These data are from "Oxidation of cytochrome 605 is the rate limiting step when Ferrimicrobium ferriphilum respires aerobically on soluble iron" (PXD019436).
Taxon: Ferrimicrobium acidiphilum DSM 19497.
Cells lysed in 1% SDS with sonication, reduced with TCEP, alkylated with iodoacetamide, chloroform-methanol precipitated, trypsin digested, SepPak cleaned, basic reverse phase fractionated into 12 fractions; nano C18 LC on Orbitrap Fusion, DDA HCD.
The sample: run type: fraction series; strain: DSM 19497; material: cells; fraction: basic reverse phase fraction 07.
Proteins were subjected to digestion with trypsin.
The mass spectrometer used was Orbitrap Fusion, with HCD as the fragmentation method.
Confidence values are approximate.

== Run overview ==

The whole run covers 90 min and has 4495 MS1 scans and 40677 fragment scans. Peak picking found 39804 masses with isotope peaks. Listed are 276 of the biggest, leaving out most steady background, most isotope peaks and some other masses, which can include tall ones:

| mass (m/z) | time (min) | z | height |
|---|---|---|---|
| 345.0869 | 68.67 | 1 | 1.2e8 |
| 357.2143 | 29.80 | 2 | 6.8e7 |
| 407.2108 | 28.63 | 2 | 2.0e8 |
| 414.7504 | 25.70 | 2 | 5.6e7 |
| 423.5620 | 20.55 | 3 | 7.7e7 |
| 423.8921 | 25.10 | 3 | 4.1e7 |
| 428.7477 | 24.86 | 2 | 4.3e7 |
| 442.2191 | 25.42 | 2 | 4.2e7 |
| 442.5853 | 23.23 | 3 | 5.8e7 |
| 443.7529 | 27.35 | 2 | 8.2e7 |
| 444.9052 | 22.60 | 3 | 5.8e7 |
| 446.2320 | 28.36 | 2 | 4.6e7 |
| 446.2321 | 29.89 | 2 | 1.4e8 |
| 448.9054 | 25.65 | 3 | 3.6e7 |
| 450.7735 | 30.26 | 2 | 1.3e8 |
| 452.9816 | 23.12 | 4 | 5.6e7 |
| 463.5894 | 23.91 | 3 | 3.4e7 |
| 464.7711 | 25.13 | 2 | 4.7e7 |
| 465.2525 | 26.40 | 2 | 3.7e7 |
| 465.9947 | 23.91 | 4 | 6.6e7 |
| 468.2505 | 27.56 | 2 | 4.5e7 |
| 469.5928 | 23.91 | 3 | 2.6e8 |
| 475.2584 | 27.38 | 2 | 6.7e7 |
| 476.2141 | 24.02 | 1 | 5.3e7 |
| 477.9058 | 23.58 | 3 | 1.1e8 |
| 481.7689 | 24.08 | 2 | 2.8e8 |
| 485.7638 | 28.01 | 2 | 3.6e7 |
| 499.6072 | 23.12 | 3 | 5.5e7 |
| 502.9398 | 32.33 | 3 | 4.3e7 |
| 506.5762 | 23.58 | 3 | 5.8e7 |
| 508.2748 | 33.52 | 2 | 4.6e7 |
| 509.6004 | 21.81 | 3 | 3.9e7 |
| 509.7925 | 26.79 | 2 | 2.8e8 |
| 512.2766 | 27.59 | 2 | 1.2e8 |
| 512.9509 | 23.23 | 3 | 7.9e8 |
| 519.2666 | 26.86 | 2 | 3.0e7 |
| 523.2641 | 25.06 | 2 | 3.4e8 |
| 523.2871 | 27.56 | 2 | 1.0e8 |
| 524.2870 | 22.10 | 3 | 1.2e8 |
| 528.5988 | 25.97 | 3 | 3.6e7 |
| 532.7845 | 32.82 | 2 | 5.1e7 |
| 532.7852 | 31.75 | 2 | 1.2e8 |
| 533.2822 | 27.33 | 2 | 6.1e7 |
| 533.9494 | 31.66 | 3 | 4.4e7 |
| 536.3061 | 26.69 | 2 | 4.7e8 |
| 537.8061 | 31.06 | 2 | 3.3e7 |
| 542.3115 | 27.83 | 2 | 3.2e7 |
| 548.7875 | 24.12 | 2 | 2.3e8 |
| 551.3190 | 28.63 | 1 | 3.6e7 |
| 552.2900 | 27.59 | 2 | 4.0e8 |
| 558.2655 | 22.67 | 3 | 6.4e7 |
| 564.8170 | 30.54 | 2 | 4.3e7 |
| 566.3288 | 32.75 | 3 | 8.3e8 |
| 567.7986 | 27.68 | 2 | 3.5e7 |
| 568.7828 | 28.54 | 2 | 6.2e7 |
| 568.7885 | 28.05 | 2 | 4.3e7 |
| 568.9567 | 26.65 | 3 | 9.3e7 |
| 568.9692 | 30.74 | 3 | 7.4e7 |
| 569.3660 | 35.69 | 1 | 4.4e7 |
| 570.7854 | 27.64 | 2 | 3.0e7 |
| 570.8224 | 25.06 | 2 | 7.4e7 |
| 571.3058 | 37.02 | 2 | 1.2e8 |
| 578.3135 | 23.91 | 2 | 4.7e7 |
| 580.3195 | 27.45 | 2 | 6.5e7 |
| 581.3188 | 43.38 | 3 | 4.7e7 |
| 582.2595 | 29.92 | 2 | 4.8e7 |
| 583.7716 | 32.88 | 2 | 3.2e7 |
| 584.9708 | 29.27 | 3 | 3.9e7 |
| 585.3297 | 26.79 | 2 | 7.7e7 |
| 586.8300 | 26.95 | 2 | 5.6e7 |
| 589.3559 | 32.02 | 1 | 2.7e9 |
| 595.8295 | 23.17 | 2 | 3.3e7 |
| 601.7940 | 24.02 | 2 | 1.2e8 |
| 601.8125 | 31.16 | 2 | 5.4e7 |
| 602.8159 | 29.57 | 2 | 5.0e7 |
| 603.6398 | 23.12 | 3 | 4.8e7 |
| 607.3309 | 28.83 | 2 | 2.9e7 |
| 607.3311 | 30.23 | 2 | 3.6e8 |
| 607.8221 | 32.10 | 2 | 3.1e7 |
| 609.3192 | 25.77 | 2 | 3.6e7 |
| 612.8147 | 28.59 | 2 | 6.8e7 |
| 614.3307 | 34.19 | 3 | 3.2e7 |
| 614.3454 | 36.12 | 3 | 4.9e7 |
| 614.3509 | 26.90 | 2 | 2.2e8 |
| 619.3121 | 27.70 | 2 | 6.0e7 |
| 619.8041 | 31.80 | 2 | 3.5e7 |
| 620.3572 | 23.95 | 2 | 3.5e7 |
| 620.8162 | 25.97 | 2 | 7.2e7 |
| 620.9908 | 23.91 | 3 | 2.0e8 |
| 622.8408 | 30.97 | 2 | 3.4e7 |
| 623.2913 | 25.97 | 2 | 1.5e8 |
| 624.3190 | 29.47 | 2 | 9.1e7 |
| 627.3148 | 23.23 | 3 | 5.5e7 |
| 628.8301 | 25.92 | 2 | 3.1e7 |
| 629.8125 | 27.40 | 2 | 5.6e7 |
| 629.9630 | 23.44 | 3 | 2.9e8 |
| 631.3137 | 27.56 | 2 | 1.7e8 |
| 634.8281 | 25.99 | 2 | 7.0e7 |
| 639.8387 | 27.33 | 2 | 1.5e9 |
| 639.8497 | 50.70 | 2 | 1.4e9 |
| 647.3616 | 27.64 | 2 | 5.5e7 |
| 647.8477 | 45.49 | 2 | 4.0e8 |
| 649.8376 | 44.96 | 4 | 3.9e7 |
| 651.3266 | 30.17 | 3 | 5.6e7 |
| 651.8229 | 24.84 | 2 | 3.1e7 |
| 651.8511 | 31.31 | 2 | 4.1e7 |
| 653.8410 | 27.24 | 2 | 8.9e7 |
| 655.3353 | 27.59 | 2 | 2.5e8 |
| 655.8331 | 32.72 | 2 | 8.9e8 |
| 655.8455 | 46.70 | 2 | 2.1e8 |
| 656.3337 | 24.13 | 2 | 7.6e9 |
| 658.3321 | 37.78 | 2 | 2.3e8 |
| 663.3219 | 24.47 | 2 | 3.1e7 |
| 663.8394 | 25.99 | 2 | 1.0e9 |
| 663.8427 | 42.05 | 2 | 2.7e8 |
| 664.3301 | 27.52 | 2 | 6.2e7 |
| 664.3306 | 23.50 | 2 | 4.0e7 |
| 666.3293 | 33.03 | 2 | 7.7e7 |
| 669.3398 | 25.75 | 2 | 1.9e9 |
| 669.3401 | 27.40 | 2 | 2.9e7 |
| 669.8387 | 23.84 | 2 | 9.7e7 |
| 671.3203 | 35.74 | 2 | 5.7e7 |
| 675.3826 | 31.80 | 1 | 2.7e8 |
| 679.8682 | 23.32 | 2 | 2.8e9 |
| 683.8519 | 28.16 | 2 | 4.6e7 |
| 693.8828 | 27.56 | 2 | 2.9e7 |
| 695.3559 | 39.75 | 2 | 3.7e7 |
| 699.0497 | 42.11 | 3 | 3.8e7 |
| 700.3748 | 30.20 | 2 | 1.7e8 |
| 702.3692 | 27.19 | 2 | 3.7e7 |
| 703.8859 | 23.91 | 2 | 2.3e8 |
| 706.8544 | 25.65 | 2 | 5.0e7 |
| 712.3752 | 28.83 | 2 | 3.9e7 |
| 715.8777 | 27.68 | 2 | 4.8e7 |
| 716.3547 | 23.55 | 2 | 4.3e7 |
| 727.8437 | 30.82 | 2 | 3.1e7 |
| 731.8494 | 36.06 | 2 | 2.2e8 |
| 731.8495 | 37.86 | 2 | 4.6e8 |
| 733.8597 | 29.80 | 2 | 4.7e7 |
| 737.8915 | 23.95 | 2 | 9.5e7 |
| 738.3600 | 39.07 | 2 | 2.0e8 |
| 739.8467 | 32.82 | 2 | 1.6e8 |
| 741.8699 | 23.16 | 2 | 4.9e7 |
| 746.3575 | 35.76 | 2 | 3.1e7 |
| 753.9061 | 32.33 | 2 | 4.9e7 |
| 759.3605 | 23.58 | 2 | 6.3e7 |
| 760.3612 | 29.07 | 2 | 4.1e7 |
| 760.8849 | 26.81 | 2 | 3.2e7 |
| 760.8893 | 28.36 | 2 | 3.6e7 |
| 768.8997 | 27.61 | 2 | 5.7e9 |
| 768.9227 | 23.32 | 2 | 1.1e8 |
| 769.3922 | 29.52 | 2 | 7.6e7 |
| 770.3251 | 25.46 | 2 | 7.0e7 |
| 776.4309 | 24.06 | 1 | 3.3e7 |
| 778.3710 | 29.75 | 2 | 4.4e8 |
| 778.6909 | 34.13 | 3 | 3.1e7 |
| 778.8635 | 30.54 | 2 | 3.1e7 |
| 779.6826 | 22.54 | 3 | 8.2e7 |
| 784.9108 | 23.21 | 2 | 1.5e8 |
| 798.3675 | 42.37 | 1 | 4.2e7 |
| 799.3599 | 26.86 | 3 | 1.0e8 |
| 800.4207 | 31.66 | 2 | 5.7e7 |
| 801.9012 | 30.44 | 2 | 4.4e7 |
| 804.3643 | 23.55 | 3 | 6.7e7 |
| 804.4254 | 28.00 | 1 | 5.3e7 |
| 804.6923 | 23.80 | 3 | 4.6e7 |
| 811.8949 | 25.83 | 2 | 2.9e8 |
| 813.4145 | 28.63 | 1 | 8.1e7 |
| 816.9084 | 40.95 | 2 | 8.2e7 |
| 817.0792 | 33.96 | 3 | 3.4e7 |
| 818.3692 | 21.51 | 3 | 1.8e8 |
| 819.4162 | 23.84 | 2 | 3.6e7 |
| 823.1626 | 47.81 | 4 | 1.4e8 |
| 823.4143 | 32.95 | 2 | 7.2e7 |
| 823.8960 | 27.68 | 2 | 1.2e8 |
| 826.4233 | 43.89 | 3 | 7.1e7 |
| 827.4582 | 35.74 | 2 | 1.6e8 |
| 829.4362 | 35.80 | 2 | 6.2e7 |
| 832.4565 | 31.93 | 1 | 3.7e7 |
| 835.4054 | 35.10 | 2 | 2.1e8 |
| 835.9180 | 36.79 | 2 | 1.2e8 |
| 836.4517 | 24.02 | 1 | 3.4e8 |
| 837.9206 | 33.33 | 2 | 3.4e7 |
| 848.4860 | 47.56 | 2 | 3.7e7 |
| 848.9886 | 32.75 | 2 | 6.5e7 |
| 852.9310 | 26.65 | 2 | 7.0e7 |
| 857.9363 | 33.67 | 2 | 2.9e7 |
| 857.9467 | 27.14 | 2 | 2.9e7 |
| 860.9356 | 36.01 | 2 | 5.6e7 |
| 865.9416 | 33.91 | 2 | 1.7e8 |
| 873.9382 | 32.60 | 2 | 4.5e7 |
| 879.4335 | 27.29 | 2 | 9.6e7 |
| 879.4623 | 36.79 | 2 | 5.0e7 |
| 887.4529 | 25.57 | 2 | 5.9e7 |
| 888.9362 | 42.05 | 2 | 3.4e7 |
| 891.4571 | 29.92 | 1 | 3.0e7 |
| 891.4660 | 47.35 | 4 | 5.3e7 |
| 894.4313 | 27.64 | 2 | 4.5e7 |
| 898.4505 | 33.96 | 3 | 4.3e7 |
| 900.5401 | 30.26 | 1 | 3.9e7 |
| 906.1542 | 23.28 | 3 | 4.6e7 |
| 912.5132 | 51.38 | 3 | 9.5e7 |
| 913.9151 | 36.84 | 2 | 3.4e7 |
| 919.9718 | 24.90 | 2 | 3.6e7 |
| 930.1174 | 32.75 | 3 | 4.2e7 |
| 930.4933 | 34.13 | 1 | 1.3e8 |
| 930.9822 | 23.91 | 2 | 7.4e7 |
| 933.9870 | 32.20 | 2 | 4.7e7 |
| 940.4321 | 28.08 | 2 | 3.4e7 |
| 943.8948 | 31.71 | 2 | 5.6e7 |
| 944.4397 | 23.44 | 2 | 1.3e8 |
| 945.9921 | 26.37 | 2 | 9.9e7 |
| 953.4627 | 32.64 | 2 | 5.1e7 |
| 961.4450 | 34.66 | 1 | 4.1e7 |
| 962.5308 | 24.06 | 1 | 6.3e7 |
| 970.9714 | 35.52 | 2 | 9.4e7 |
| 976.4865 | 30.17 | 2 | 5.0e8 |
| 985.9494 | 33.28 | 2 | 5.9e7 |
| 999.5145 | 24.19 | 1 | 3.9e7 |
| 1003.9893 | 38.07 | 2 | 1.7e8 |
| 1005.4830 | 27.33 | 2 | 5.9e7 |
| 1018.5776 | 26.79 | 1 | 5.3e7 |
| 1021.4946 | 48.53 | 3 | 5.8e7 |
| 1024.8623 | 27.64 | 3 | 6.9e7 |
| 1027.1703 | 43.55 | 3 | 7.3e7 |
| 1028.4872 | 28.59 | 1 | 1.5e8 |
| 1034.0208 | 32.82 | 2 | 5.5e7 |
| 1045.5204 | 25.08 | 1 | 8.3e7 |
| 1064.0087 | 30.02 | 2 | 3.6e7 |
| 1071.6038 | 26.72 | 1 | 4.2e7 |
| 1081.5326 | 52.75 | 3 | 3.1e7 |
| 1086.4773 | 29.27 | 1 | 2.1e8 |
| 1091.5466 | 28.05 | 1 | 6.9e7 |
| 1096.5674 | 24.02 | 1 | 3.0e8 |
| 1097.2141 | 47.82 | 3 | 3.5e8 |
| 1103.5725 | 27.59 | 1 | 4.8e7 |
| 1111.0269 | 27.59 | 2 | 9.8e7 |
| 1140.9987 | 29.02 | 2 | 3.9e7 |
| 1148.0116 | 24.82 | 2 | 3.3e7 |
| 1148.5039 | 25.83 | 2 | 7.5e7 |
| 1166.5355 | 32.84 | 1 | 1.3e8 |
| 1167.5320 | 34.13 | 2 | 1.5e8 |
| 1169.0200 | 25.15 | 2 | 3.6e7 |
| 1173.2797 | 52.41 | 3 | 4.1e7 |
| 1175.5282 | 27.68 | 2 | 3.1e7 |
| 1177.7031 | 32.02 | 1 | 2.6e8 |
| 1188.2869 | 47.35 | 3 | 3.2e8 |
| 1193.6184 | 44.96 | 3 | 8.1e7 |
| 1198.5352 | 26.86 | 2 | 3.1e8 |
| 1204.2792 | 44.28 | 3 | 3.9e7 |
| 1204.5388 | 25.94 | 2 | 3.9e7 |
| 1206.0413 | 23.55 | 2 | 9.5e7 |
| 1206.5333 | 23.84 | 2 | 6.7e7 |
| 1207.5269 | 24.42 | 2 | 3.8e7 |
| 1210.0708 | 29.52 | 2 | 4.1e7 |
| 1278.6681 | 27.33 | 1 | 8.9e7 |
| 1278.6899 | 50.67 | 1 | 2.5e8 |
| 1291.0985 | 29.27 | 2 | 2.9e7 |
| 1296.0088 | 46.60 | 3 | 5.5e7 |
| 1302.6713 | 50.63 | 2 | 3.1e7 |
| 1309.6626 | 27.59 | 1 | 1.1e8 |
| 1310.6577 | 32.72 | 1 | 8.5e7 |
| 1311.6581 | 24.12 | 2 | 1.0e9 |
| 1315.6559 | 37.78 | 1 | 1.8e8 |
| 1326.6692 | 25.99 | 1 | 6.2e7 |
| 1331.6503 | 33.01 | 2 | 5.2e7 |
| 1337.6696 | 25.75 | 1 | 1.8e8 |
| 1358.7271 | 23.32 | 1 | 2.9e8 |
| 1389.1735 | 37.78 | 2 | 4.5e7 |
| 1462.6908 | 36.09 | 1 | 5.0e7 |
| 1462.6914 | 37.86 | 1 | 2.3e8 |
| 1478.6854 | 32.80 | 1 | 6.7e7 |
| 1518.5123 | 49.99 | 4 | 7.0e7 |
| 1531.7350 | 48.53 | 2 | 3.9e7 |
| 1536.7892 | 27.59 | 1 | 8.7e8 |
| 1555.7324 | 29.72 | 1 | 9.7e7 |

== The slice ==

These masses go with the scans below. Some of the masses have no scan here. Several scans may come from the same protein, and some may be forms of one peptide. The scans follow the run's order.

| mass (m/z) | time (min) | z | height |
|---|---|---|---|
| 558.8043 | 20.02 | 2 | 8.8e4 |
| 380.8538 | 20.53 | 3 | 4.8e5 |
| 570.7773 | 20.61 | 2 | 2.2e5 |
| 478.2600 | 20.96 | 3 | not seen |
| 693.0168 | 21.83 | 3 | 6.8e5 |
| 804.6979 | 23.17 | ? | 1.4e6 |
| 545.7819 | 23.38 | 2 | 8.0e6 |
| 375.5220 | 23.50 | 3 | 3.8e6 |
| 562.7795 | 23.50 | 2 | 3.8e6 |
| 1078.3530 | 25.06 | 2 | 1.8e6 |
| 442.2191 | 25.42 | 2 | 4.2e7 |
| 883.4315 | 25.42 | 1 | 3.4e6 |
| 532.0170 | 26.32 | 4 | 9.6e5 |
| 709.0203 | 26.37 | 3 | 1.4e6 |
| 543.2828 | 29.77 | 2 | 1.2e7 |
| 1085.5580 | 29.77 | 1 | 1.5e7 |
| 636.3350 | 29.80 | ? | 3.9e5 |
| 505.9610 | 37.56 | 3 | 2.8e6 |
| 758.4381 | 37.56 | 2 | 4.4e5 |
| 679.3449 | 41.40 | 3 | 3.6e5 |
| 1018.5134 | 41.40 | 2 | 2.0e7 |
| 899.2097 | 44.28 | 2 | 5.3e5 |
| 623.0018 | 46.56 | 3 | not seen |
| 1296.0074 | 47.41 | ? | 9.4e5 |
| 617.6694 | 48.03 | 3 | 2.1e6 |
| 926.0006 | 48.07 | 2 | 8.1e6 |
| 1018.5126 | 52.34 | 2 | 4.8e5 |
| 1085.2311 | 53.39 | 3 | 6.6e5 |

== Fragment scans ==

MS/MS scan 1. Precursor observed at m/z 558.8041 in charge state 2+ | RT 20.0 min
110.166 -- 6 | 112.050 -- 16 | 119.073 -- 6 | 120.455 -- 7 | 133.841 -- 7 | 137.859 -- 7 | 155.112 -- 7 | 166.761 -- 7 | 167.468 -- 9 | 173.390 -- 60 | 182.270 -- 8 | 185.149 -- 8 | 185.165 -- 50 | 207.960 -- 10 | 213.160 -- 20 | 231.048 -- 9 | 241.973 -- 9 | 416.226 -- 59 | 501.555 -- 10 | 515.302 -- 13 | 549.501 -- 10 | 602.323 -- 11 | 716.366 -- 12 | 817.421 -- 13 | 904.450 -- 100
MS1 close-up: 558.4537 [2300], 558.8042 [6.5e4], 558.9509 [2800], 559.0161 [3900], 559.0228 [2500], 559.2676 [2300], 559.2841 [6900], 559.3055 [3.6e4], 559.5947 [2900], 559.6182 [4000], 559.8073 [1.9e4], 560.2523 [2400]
ID: LVSTNSVPSGR 0.99
From: Bacterial membrane protein YfhO (FEAC_03120, A0A0D8FXK0)
Fragment ions:
416.226  y4+
515.302  y5+
716.366  y7+
817.421  y8+
904.450  y9+
213.160  b2+
602.323  b6+
185.165  a2+

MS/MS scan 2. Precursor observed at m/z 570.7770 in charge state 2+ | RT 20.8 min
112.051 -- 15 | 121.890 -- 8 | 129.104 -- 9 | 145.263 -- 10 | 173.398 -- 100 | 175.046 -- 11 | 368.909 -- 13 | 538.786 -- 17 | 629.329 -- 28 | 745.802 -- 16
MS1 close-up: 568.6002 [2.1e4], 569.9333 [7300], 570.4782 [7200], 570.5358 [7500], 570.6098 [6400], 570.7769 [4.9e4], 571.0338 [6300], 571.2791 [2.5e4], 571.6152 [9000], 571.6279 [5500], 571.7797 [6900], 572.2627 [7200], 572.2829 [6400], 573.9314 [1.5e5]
ID: M(ox)NLHPLEDR 0.60
From: Co-chaperonin GroES (groS1, A0A0D8FX15), if the peptide is right
Fragment ions:
629.329  y5+

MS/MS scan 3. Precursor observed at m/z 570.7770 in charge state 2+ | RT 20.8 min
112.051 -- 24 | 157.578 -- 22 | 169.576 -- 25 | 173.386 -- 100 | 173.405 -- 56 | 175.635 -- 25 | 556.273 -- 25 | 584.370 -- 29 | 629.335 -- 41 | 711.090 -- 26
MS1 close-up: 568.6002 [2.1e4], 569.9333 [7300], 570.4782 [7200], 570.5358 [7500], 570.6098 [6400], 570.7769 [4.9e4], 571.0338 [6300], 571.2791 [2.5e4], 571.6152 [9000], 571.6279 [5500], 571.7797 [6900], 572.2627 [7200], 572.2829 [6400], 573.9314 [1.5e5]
ID: M(ox)NLHPLEDR 0.60
From: Co-chaperonin GroES (groS1, A0A0D8FX15), if the peptide is right
Fragment ions:
629.335  y5+

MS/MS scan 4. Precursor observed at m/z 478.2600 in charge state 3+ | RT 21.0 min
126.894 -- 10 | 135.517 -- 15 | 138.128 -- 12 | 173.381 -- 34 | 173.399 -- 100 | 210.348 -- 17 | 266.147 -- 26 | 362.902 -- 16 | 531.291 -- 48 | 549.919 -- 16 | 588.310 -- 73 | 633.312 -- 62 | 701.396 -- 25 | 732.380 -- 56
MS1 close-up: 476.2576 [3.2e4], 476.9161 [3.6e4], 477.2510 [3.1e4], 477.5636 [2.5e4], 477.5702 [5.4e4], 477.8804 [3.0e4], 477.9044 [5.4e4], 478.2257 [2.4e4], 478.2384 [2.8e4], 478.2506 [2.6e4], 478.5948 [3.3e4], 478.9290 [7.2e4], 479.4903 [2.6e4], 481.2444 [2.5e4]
ID: GGHPAAAAVIGPTTGR 0.90
From: Lipoprotein LpqB (FEAC_19450, A0A0D8FST7)
Fragment ions:
531.291  y5+
266.147  y5++
588.310  y6+
701.396  y7+
633.312  b8+
732.380  b9+

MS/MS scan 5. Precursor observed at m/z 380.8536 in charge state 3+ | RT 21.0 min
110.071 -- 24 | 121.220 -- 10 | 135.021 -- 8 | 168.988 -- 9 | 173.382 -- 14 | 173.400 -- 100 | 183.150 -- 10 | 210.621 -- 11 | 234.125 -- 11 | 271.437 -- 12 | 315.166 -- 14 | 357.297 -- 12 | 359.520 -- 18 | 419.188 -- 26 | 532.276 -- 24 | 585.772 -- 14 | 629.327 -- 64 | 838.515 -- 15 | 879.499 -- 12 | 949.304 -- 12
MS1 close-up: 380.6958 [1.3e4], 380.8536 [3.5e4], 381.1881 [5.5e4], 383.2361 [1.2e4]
ID: M(ox)NLHPLEDR 0.90
From: Co-chaperonin GroES (groS1, A0A0D8FX15)
Fragment ions:
419.188  y3+
532.276  y4+
629.327  y5+
315.166  y5++
359.520  precursor-CH4SO+++
110.071  imm. H

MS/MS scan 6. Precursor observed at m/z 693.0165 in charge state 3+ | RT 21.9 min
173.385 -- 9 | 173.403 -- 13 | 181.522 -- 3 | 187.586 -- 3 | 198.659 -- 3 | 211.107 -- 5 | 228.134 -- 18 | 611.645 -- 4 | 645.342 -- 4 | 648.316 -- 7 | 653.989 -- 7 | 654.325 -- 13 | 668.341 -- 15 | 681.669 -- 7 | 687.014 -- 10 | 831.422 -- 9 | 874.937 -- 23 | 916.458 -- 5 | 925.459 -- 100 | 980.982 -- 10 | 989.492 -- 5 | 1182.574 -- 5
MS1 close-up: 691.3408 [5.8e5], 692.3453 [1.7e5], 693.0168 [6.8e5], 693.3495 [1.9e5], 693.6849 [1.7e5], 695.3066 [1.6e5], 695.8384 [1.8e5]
ID: unidentified

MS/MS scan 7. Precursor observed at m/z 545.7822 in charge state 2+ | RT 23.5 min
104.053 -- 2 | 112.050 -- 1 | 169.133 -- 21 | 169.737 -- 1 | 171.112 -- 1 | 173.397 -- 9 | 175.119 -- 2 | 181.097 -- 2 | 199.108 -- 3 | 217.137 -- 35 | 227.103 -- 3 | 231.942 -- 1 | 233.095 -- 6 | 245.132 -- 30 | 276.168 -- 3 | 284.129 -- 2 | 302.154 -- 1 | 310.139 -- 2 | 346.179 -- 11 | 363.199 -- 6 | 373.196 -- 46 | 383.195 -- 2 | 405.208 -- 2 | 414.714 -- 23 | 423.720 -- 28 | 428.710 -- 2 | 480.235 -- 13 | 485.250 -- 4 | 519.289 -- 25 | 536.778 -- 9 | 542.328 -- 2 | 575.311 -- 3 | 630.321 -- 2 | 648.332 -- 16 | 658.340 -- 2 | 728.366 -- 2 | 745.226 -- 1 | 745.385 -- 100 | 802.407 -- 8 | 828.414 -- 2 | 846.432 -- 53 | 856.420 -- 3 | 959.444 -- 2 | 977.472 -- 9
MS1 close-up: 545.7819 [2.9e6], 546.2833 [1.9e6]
ID: LMTPQ(deam)GVSTR 0.99
From: Lipoprotein LpqB (FEAC_19450, A0A0D8FST7)
Fragment ions:
175.119  y1+
276.168  y2+
363.199  y3+
519.289  y5+
648.332  y6+
745.385  y7+
373.196  y7++
846.432  y8+
423.720  y8++
977.472  y9+
245.132  b2+
346.179  b3+
728.366  b7+
630.321  y6-H2O+
828.414  y8-H2O+
414.714  y8-H2O++
480.235  y9-H2O++
217.137  a2+
536.778  precursor-H2O++
171.112  int TP-CO
181.097  int TP-H2O
199.108  int TP
227.103  int PQ(deam)
233.095  int MT
383.195  int PQ(deam)GV
104.053  imm. M

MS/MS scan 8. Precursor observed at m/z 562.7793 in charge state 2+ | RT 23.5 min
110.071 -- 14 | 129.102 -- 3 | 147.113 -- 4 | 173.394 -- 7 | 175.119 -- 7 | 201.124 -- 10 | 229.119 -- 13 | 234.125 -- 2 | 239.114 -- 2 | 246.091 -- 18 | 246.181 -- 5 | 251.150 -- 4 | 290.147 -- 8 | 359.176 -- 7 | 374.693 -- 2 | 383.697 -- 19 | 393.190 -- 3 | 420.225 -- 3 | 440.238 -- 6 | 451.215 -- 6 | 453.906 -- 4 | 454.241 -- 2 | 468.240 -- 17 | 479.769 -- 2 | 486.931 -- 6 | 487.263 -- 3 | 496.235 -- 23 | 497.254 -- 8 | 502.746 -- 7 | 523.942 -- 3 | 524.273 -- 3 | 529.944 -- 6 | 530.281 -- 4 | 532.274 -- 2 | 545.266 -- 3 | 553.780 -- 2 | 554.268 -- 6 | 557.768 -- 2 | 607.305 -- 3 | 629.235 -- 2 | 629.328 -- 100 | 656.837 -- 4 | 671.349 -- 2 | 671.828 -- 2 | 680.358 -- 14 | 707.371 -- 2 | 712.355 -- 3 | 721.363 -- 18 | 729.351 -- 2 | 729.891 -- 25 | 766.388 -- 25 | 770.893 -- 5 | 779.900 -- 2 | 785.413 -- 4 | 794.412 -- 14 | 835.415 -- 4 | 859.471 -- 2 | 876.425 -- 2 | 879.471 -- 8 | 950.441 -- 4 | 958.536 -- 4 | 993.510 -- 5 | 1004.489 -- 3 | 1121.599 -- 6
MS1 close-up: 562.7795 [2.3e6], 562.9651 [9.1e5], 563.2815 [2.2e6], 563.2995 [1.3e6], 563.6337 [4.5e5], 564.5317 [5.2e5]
ID: MNLHPLEDR 0.99
From: Co-chaperonin GroES (groS1, A0A0D8FX15)
Fragment ions:
175.119  y1+
290.147  y2+
532.274  y4+
629.328  y5+
766.388  y6+
383.697  y6++
879.471  y7+
440.238  y7++
993.510  y8+
246.091  b2+
359.176  b3+
496.235  b4+
835.415  b7+
950.441  b8+
374.693  y6-H2O++
468.240  a4+
553.780  precursor-H2O++
554.268  precursor-NH3++
251.150  int LH
110.071  imm. H

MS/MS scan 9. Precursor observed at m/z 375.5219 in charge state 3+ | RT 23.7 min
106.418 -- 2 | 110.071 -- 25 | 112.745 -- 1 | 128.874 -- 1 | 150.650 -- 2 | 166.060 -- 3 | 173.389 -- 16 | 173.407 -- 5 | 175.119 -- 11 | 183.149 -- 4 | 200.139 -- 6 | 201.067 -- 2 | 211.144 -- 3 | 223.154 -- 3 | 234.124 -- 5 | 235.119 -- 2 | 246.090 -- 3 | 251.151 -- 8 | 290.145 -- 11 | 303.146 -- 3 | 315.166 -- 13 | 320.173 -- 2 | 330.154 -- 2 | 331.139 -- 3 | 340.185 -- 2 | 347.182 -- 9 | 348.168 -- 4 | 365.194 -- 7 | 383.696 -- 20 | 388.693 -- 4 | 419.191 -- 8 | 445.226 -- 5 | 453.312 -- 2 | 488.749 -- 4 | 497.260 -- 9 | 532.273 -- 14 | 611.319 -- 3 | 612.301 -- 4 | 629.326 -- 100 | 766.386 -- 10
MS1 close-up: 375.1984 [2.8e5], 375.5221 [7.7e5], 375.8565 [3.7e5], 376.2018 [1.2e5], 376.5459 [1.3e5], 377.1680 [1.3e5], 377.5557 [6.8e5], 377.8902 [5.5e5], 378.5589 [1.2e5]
The same neutral mass as scan 8, at another charge and at about the same time. The peaks in common include scan 8's b2+, y1+, y2+, y4+, y5+, y6+ and y6++.
ID: MNLHPLEDR 0.99
From: Co-chaperonin GroES (groS1, A0A0D8FX15)
Fragment ions:
175.119  y1+
290.145  y2+
419.191  y3+
532.273  y4+
629.326  y5+
315.166  y5++
766.386  y6+
383.696  y6++
497.260  y8++
246.090  b2+
611.319  y5-H2O+
612.301  y5-NH3+
488.749  y8-NH3++
183.149  int PL-CO
211.144  int PL
223.154  int LH-CO
235.119  int HP
251.151  int LH
340.185  int PLE
365.194  int NLH
110.071  imm. H

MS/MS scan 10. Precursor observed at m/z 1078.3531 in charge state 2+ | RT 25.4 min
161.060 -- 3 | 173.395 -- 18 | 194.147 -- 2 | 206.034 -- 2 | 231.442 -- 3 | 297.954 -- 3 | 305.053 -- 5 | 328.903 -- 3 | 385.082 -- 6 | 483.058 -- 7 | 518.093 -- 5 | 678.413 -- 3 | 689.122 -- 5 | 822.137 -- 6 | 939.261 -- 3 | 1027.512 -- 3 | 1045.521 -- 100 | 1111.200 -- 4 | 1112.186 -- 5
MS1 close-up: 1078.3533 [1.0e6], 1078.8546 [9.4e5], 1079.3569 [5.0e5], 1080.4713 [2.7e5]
ID: no confident match

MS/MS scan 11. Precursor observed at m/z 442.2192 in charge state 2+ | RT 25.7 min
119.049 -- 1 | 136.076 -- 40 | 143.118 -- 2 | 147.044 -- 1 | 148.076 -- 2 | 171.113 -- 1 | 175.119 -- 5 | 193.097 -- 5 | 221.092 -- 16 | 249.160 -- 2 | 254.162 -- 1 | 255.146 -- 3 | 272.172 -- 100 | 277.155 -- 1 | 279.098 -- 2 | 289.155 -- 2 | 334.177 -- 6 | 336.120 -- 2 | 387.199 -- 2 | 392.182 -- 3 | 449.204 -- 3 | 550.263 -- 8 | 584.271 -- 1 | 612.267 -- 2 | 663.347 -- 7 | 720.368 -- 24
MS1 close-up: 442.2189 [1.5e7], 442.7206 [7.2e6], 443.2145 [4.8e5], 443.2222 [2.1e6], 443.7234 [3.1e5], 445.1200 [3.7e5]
ID: YGLYDPR 0.99
From: Bacterial membrane protein YfhO (FEAC_03120, A0A0D8FXK0)
Fragment ions:
175.119  y1+
272.172  y2+
387.199  y3+
550.263  y4+
663.347  y5+
720.368  y6+
221.092  b2+
334.177  b3+
612.267  b5+
254.162  y2-H2O+
255.146  y2-NH3+
193.097  a2+
584.271  a5+
143.118  int GL-CO
171.113  int GL
249.160  int LY-CO
277.155  int LY
279.098  int YD
392.182  int LYD
449.204  int GLYD
136.076  imm. Y

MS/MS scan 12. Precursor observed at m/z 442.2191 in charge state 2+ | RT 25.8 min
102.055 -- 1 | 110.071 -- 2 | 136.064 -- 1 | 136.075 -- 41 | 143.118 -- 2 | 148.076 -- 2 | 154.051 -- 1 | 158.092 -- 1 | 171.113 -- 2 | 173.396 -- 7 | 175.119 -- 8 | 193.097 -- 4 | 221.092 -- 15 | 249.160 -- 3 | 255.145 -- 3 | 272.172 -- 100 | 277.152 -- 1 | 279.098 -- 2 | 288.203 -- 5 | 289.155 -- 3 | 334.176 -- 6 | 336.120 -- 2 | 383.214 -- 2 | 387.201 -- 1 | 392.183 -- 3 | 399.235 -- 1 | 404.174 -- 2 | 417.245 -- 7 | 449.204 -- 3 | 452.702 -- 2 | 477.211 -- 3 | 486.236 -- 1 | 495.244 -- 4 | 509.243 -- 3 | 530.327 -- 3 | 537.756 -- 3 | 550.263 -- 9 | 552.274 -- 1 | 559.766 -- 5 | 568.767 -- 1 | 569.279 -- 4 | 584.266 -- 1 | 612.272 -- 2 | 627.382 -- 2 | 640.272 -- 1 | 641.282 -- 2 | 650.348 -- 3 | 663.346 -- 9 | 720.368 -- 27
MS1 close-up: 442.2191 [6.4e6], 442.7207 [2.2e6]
Same precursor as scan 11 and at about the same time. Shared peaks include that scan's b3+, b5+, y1+, y2+, y3+, y4+, y5+ and y6+.
ID: YGLYDPR 0.99
From: Bacterial membrane protein YfhO (FEAC_03120, A0A0D8FXK0)
Fragment ions:
175.119  y1+
272.172  y2+
387.201  y3+
550.263  y4+
663.346  y5+
720.368  y6+
221.092  b2+
334.176  b3+
612.272  b5+
158.092  y1-NH3+
255.145  y2-NH3+
193.097  a2+
143.118  int GL-CO
171.113  int GL
249.160  int LY-CO
277.152  int LY
279.098  int YD
392.183  int LYD
449.204  int GLYD
136.075  imm. Y

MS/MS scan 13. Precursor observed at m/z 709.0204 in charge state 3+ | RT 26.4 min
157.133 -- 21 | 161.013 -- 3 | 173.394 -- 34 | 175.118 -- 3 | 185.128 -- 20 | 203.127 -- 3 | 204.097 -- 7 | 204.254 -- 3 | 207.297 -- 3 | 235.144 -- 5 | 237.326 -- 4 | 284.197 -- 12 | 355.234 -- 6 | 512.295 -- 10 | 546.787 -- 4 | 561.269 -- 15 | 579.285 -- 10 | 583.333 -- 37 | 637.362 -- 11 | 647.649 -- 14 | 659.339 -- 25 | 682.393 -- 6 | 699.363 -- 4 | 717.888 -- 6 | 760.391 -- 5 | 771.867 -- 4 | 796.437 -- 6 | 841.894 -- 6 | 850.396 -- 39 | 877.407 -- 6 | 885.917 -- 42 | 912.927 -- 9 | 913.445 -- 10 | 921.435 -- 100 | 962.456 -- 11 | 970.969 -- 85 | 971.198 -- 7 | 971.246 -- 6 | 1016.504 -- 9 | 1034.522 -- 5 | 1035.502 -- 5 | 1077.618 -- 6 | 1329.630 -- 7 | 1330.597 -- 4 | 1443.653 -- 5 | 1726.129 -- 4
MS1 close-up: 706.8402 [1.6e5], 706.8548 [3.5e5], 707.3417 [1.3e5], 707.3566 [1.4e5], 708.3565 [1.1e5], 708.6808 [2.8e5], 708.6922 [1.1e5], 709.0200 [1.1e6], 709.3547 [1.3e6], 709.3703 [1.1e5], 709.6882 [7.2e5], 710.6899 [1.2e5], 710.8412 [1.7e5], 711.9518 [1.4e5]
ID: AIVAAGAREDMEN(deam)NVASLHR 0.75
From: ATP-dependent Clp protease adapter protein ClpS (clpS, A0A0D8FTN3), if the peptide is right
Fragment ions:
175.118  y1+
512.295  y4+
583.333  y5+
682.393  y6+
796.437  y7+
850.396  y15++
885.917  y16++
921.435  y17++
970.969  y18++
647.649  y18+++
185.128  b2+
284.197  b3+
355.234  b4+
1443.653  b14+
771.867  b15++
877.407  y16-NH3++
912.927  y17-NH3++
962.456  y18-NH3++
841.894  b17-H2O++
157.133  a2+

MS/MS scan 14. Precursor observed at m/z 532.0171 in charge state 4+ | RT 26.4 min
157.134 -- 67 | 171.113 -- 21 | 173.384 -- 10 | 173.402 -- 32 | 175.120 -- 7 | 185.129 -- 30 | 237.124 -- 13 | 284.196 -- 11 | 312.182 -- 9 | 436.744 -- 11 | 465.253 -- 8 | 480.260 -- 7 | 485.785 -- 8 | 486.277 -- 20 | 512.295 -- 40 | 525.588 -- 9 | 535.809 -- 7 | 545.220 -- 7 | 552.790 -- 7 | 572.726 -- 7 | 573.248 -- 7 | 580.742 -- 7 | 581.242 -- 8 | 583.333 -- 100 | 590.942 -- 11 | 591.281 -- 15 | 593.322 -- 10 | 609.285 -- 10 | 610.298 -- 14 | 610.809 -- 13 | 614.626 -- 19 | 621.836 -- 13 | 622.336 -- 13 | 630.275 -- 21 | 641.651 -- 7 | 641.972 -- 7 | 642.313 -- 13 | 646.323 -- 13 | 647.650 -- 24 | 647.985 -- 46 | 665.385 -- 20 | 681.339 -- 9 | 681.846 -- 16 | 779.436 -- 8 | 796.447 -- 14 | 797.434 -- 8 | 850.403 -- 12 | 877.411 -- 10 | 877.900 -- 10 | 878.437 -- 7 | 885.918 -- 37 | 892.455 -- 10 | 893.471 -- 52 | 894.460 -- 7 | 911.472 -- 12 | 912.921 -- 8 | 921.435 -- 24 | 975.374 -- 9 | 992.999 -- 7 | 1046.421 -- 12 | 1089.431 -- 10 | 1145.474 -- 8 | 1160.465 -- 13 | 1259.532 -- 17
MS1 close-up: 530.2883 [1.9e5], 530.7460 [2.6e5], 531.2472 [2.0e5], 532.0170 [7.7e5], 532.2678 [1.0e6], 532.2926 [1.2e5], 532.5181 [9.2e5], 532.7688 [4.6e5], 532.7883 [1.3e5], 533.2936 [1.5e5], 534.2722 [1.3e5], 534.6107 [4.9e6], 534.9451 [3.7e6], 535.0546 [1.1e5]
ID: AIVAAGAREDMEN(deam)NVASLHR 0.75; or AIVAAGAREDMENN(deam)VASLHR 0.20
From: ATP-dependent Clp protease adapter protein ClpS (clpS, A0A0D8FTN3)
Fragment ions, assuming the first:
175.120  y1+
312.182  y2+
512.295  y4+
583.333  y5+
796.447  y7+
911.472  y8+
850.403  y15++
885.918  y16++
590.942  y16+++
921.435  y17++
614.626  y17+++
647.650  y18+++
185.129  b2+
284.196  b3+
665.385  y6-NH3+
893.471  y8-H2O+
894.460  y8-NH3+
877.411  y16-NH3++
912.921  y17-NH3++
157.134  a2+
171.113  int VA
591.281  y16+++ 13C
647.985  y18+++ 13C

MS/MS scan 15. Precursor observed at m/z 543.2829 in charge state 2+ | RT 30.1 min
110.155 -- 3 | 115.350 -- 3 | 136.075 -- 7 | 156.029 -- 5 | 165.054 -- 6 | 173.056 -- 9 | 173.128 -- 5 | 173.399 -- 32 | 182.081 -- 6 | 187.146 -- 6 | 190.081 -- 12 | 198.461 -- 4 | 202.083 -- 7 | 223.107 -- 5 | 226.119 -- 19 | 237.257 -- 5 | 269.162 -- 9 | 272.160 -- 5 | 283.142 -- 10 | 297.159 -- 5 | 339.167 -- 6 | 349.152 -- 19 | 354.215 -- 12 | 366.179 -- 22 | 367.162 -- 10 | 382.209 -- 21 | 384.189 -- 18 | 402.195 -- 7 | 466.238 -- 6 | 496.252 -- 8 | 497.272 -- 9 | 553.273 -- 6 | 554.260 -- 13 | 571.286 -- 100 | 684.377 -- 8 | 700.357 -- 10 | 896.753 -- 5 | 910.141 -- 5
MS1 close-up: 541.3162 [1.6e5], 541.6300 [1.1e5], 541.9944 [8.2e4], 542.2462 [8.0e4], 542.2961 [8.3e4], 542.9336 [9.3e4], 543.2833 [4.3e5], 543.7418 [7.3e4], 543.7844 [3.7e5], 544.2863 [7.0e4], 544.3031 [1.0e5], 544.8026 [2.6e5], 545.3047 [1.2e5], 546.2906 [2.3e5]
ID: GGSLSIPQGVNG 0.90
From: Lipoprotein LpqB (FEAC_19450, A0A0D8FST7)
Fragment ions:
190.081  y2+
571.286  y6+
684.377  y7+
202.083  b3+
402.195  b5+
173.056  y2-NH3+
554.260  y6-NH3+
297.159  b4-H2O+
384.189  b5-H2O+
497.272  b6-H2O+
226.119  int PQ
283.142  int PQG
382.209  int PQGV
496.252  int PQGVN

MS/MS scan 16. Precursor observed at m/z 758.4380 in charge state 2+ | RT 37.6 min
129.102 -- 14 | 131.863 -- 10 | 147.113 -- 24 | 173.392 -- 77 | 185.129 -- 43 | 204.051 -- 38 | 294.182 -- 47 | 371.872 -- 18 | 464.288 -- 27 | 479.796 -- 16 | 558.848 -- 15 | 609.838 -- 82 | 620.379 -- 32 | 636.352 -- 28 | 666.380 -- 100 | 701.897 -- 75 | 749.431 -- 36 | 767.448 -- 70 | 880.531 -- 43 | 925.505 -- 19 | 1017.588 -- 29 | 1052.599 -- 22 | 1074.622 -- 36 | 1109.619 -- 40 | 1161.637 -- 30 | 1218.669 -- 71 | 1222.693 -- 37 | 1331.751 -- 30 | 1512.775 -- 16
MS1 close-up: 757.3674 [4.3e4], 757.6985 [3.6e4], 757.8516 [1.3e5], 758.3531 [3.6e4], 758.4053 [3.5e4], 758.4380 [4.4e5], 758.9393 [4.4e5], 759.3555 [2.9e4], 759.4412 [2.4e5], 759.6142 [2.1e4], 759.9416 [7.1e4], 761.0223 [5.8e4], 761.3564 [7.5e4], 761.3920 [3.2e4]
ID: IAIGSGHIFGVGLFK 0.99
From: peptidoglycan glycosyltransferase (mrdB, A0A0D8FYX0)
Fragment ions:
147.113  y1+
294.182  y2+
464.288  y4+
620.379  y6+
767.448  y7+
880.531  y8+
1017.588  y9+
1074.622  y10+
1161.637  y11+
1218.669  y12+
609.838  y12++
1331.751  y13+
666.380  y13++
701.897  y14++
185.129  b2+
636.352  b7+
749.431  b8+
1052.599  b11+
1109.619  b12+
1222.693  b13+
129.102  y1-H2O+

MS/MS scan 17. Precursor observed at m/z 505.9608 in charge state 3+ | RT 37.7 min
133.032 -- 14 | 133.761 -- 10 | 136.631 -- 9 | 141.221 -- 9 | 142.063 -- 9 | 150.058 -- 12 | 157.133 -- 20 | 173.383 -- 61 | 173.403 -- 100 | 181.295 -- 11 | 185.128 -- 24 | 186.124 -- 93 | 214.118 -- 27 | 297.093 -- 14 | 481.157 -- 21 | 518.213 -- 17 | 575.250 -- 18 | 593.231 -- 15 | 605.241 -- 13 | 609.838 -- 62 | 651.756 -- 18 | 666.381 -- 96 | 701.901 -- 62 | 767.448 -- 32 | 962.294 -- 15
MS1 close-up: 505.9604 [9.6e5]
The same neutral mass as scan 16, at another charge and at about the same time. Recurring here: that scan's b2+, y7+, y12++, y13++ and y14++.
ID: IAIGSGHIFGVGLFK 0.90
From: peptidoglycan glycosyltransferase (mrdB, A0A0D8FYX0)
Fragment ions:
767.448  y7+
609.838  y12++
666.381  y13++
701.901  y14++
185.128  b2+
157.133  a2+
214.118  int GVG

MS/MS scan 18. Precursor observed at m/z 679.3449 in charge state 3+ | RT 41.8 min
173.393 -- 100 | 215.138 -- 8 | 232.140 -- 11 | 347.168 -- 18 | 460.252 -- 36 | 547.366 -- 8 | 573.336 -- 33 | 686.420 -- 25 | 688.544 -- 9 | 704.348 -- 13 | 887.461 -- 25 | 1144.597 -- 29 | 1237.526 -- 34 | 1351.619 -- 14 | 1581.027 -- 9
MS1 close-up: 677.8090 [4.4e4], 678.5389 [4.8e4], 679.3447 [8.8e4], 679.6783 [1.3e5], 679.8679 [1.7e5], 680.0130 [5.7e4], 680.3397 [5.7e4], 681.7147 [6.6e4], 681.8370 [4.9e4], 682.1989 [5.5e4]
ID: YGGTEITVDGEDLLILN(deam)GR 0.90
From: Co-chaperonin GroES (groS1, A0A0D8FX15)
Fragment ions:
232.140  y2+
347.168  y3+
460.252  y4+
573.336  y5+
686.420  y6+
1237.526  b12+
215.138  int IT

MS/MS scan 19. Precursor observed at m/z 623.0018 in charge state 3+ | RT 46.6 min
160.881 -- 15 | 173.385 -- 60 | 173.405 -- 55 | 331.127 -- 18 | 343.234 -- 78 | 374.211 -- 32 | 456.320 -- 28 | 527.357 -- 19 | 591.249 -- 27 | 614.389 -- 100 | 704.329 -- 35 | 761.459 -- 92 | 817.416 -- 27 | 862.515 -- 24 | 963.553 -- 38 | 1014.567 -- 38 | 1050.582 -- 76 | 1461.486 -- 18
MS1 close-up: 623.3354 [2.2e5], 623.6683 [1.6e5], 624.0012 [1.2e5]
ID: GSDALM(ox)LISTTFSALPVK 0.99
From: Lipoprotein LpqB (FEAC_19450, A0A0D8FST7)
Fragment ions:
343.234  y3+
456.320  y4+
527.357  y5+
614.389  y6+
761.459  y7+
862.515  y8+
963.553  y9+
1050.582  y10+
331.127  b4+
591.249  b6+
704.329  b7+
817.416  b8+
374.211  int LM(ox)L

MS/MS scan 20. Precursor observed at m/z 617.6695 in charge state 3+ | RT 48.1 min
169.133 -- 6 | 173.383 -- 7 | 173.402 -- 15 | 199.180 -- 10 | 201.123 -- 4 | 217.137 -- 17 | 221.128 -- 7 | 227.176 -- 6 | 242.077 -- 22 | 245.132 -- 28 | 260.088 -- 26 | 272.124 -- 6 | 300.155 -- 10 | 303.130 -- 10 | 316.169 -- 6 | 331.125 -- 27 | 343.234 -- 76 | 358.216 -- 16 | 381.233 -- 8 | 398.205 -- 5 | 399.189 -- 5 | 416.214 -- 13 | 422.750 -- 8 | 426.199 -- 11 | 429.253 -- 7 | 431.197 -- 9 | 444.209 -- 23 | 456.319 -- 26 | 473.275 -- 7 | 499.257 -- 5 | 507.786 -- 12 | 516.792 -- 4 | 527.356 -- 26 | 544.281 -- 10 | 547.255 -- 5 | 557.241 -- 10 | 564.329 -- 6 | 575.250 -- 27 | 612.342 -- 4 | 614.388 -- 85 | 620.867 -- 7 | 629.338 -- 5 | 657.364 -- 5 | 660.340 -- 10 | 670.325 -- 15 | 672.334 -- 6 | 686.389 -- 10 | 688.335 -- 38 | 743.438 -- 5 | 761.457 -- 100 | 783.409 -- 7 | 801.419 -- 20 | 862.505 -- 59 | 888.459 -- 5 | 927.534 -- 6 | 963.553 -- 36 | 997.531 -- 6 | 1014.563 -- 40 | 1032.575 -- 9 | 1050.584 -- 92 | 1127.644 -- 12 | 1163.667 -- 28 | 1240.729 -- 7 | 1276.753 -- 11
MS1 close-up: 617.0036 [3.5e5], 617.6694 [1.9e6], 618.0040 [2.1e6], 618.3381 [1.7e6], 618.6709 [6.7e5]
Against scan 19, the neutral mass is about 16.00 Da lighter. Recurring here: scan 19's y3+, y4+, y5+, y6+, y7+, y8+, y9+ and y10+. Shifted by that mass: scan 19's b6+ to 575.250, b7+ to 688.335, b8+ to 801.419.
ID: GSDALMLISTTFSALPVK 0.99
From: Lipoprotein LpqB (FEAC_19450, A0A0D8FST7)
Fragment ions:
343.234  y3+
456.319  y4+
527.356  y5+
614.388  y6+
761.457  y7+
381.233  y7++
862.505  y8+
963.553  y9+
1050.584  y10+
1163.667  y11+
1276.753  y12+
260.088  b3+
331.125  b4+
444.209  b5+
575.250  b6+
688.335  b7+
801.419  b8+
888.459  b9+
422.750  y8-H2O++
473.275  y9-H2O++
1032.575  y10-H2O+
516.792  y10-H2O++
242.077  b3-H2O+
426.199  b5-H2O+
557.241  b6-H2O+
670.325  b7-H2O+
783.409  b8-H2O+
303.130  a4+
416.214  a5+
547.255  a6+
660.340  a7+
199.180  int LI-CO
201.123  int IS
217.137  int LM-CO
227.176  int LI
245.132  int LM
300.155  int DAL
316.169  int ALM
358.216  int LML
429.253  int ALML
431.197  int DALM

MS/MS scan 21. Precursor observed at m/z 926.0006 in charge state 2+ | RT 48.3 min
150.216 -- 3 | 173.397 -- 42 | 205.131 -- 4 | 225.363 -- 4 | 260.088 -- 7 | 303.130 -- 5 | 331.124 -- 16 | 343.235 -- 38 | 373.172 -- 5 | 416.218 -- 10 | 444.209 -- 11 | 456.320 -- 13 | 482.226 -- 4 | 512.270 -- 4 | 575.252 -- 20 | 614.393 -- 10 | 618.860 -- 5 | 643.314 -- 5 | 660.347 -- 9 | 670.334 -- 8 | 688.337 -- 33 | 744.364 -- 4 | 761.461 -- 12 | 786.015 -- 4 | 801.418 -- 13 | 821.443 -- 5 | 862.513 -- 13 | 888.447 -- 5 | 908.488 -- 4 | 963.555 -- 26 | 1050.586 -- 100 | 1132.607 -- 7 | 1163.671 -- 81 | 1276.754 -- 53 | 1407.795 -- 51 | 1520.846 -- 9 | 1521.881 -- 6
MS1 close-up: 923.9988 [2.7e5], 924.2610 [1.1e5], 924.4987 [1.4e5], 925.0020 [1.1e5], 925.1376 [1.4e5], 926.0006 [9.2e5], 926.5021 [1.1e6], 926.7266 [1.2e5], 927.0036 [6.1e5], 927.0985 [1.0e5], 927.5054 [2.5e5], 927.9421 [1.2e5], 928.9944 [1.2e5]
Same neutral mass as scan 20, at another charge and at about the same time. Recurring here: that scan's y4+, y6+, y7+, y8+, y9+, y10+, y11+ and y12+.
ID: GSDALMLISTTFSALPVK 0.99
From: Lipoprotein LpqB (FEAC_19450, A0A0D8FST7)
Fragment ions:
343.235  y3+
456.320  y4+
614.393  y6+
761.461  y7+
862.513  y8+
963.555  y9+
1050.586  y10+
1163.671  y11+
1276.754  y12+
1407.795  y13+
260.088  b3+
331.124  b4+
444.209  b5+
575.252  b6+
688.337  b7+
801.418  b8+
888.447  b9+
303.130  a4+
416.218  a5+

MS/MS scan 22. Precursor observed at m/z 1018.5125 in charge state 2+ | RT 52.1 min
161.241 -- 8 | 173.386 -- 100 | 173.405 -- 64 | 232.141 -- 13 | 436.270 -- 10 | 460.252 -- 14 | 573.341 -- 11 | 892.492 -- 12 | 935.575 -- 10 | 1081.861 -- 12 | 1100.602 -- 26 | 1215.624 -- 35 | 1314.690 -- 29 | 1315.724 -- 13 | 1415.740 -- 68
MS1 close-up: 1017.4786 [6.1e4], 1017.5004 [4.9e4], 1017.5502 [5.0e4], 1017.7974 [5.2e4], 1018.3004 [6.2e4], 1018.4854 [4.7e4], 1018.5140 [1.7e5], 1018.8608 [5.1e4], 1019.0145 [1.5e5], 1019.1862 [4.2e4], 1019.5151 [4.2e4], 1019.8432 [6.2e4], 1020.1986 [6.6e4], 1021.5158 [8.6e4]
The same neutral mass as scan 18, at another charge, but 10 min later. Recurring here: that scan's y2+, y4+ and y5+.
ID: YGGTEITVDGEDLLILN(deam)GR 0.90
From: Co-chaperonin GroES (groS1, A0A0D8FX15)
Fragment ions:
232.141  y2+
460.252  y4+
573.341  y5+
1100.602  y10+
1215.624  y11+
1314.690  y12+
1415.740  y13+

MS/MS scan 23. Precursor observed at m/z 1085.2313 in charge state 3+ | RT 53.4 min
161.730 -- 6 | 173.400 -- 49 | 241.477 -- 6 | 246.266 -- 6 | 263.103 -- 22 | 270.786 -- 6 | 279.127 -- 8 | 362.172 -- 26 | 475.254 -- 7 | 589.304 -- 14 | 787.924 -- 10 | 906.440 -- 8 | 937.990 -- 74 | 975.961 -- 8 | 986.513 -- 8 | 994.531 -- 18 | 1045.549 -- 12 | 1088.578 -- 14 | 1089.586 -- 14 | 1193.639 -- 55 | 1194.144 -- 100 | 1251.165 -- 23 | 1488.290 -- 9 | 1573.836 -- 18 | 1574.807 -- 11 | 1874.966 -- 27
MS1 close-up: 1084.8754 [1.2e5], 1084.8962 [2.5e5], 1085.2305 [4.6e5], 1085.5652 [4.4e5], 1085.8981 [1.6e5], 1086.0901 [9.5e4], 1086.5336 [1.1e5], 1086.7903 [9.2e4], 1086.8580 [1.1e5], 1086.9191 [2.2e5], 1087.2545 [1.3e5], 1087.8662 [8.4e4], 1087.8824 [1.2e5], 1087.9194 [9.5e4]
ID: unassigned

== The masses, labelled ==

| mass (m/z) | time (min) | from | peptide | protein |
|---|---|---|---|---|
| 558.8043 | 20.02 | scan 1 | LVSTNSVPSGR | Bacterial membrane protein YfhO (A0A0D8FXK0) |
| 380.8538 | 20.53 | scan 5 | M(ox)NLHPLEDR | groS1 |
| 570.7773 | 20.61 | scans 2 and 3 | M(ox)NLHPLEDR (uncertain) | groS1, if the peptide is right |
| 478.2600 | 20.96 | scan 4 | GGHPAAAAVIGPTTGR | Lipoprotein LpqB (A0A0D8FST7) |
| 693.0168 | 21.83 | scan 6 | no label | - |
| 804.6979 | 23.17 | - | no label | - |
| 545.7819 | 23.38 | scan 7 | LMTPQ(deam)GVSTR | Lipoprotein LpqB (A0A0D8FST7) |
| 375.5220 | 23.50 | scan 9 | MNLHPLEDR | groS1 |
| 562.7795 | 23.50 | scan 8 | MNLHPLEDR | groS1 |
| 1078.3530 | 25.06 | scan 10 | no label | - |
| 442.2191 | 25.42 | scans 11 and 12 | YGLYDPR | Bacterial membrane protein YfhO (A0A0D8FXK0) |
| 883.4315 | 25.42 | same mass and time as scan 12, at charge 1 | YGLYDPR | Bacterial membrane protein YfhO (A0A0D8FXK0) |
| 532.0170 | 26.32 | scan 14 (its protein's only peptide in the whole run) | AIVAAGAREDMEN(deam)NVASLHR (site uncertain) | clpS (rests on one peptide) |
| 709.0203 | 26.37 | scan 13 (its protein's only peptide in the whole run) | AIVAAGAREDMEN(deam)NVASLHR (uncertain) | clpS, if the peptide is right (rests on one peptide) |
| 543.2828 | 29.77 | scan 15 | GGSLSIPQGVNG | Lipoprotein LpqB (A0A0D8FST7) |
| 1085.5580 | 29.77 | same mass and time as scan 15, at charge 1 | GGSLSIPQGVNG | Lipoprotein LpqB (A0A0D8FST7) |
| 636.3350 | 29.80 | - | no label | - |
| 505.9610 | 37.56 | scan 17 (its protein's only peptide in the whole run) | IAIGSGHIFGVGLFK | mrdB (rests on one peptide) |
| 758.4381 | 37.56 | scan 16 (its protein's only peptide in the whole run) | IAIGSGHIFGVGLFK | mrdB (rests on one peptide) |
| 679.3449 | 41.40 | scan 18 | YGGTEITVDGEDLLILN(deam)GR | groS1 |
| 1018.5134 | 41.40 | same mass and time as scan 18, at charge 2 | YGGTEITVDGEDLLILN(deam)GR | groS1 |
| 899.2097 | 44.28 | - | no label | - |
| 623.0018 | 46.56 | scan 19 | GSDALM(ox)LISTTFSALPVK | Lipoprotein LpqB (A0A0D8FST7) |
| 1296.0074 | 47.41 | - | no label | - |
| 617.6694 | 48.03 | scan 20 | GSDALMLISTTFSALPVK | Lipoprotein LpqB (A0A0D8FST7) |
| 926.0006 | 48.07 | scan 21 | GSDALMLISTTFSALPVK | Lipoprotein LpqB (A0A0D8FST7) |
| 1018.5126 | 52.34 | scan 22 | YGGTEITVDGEDLLILN(deam)GR | groS1 |
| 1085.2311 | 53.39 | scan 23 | no label | - |

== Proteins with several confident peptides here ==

- Scans 1, 11 and 12: 2 peptides of Bacterial membrane protein YfhO (FEAC_03120, A0A0D8FXK0). These scans cover residues 431-441 and 533-539 of its 874 residues.
- Scans 4, 7, 15, 19, 20 and 21: 4 peptides of Lipoprotein LpqB (FEAC_19450, A0A0D8FST7). These scans cover residues 76-85, 250-283 and 369-380 of its 380 residues.
- Scans 5, 8, 9, 18 and 22: 2 peptides of Co-chaperonin GroES (groS1, A0A0D8FX15). These scans cover residues 1-9 and 71-89 of its 97 residues. Scans 2 and 3 may belong here too.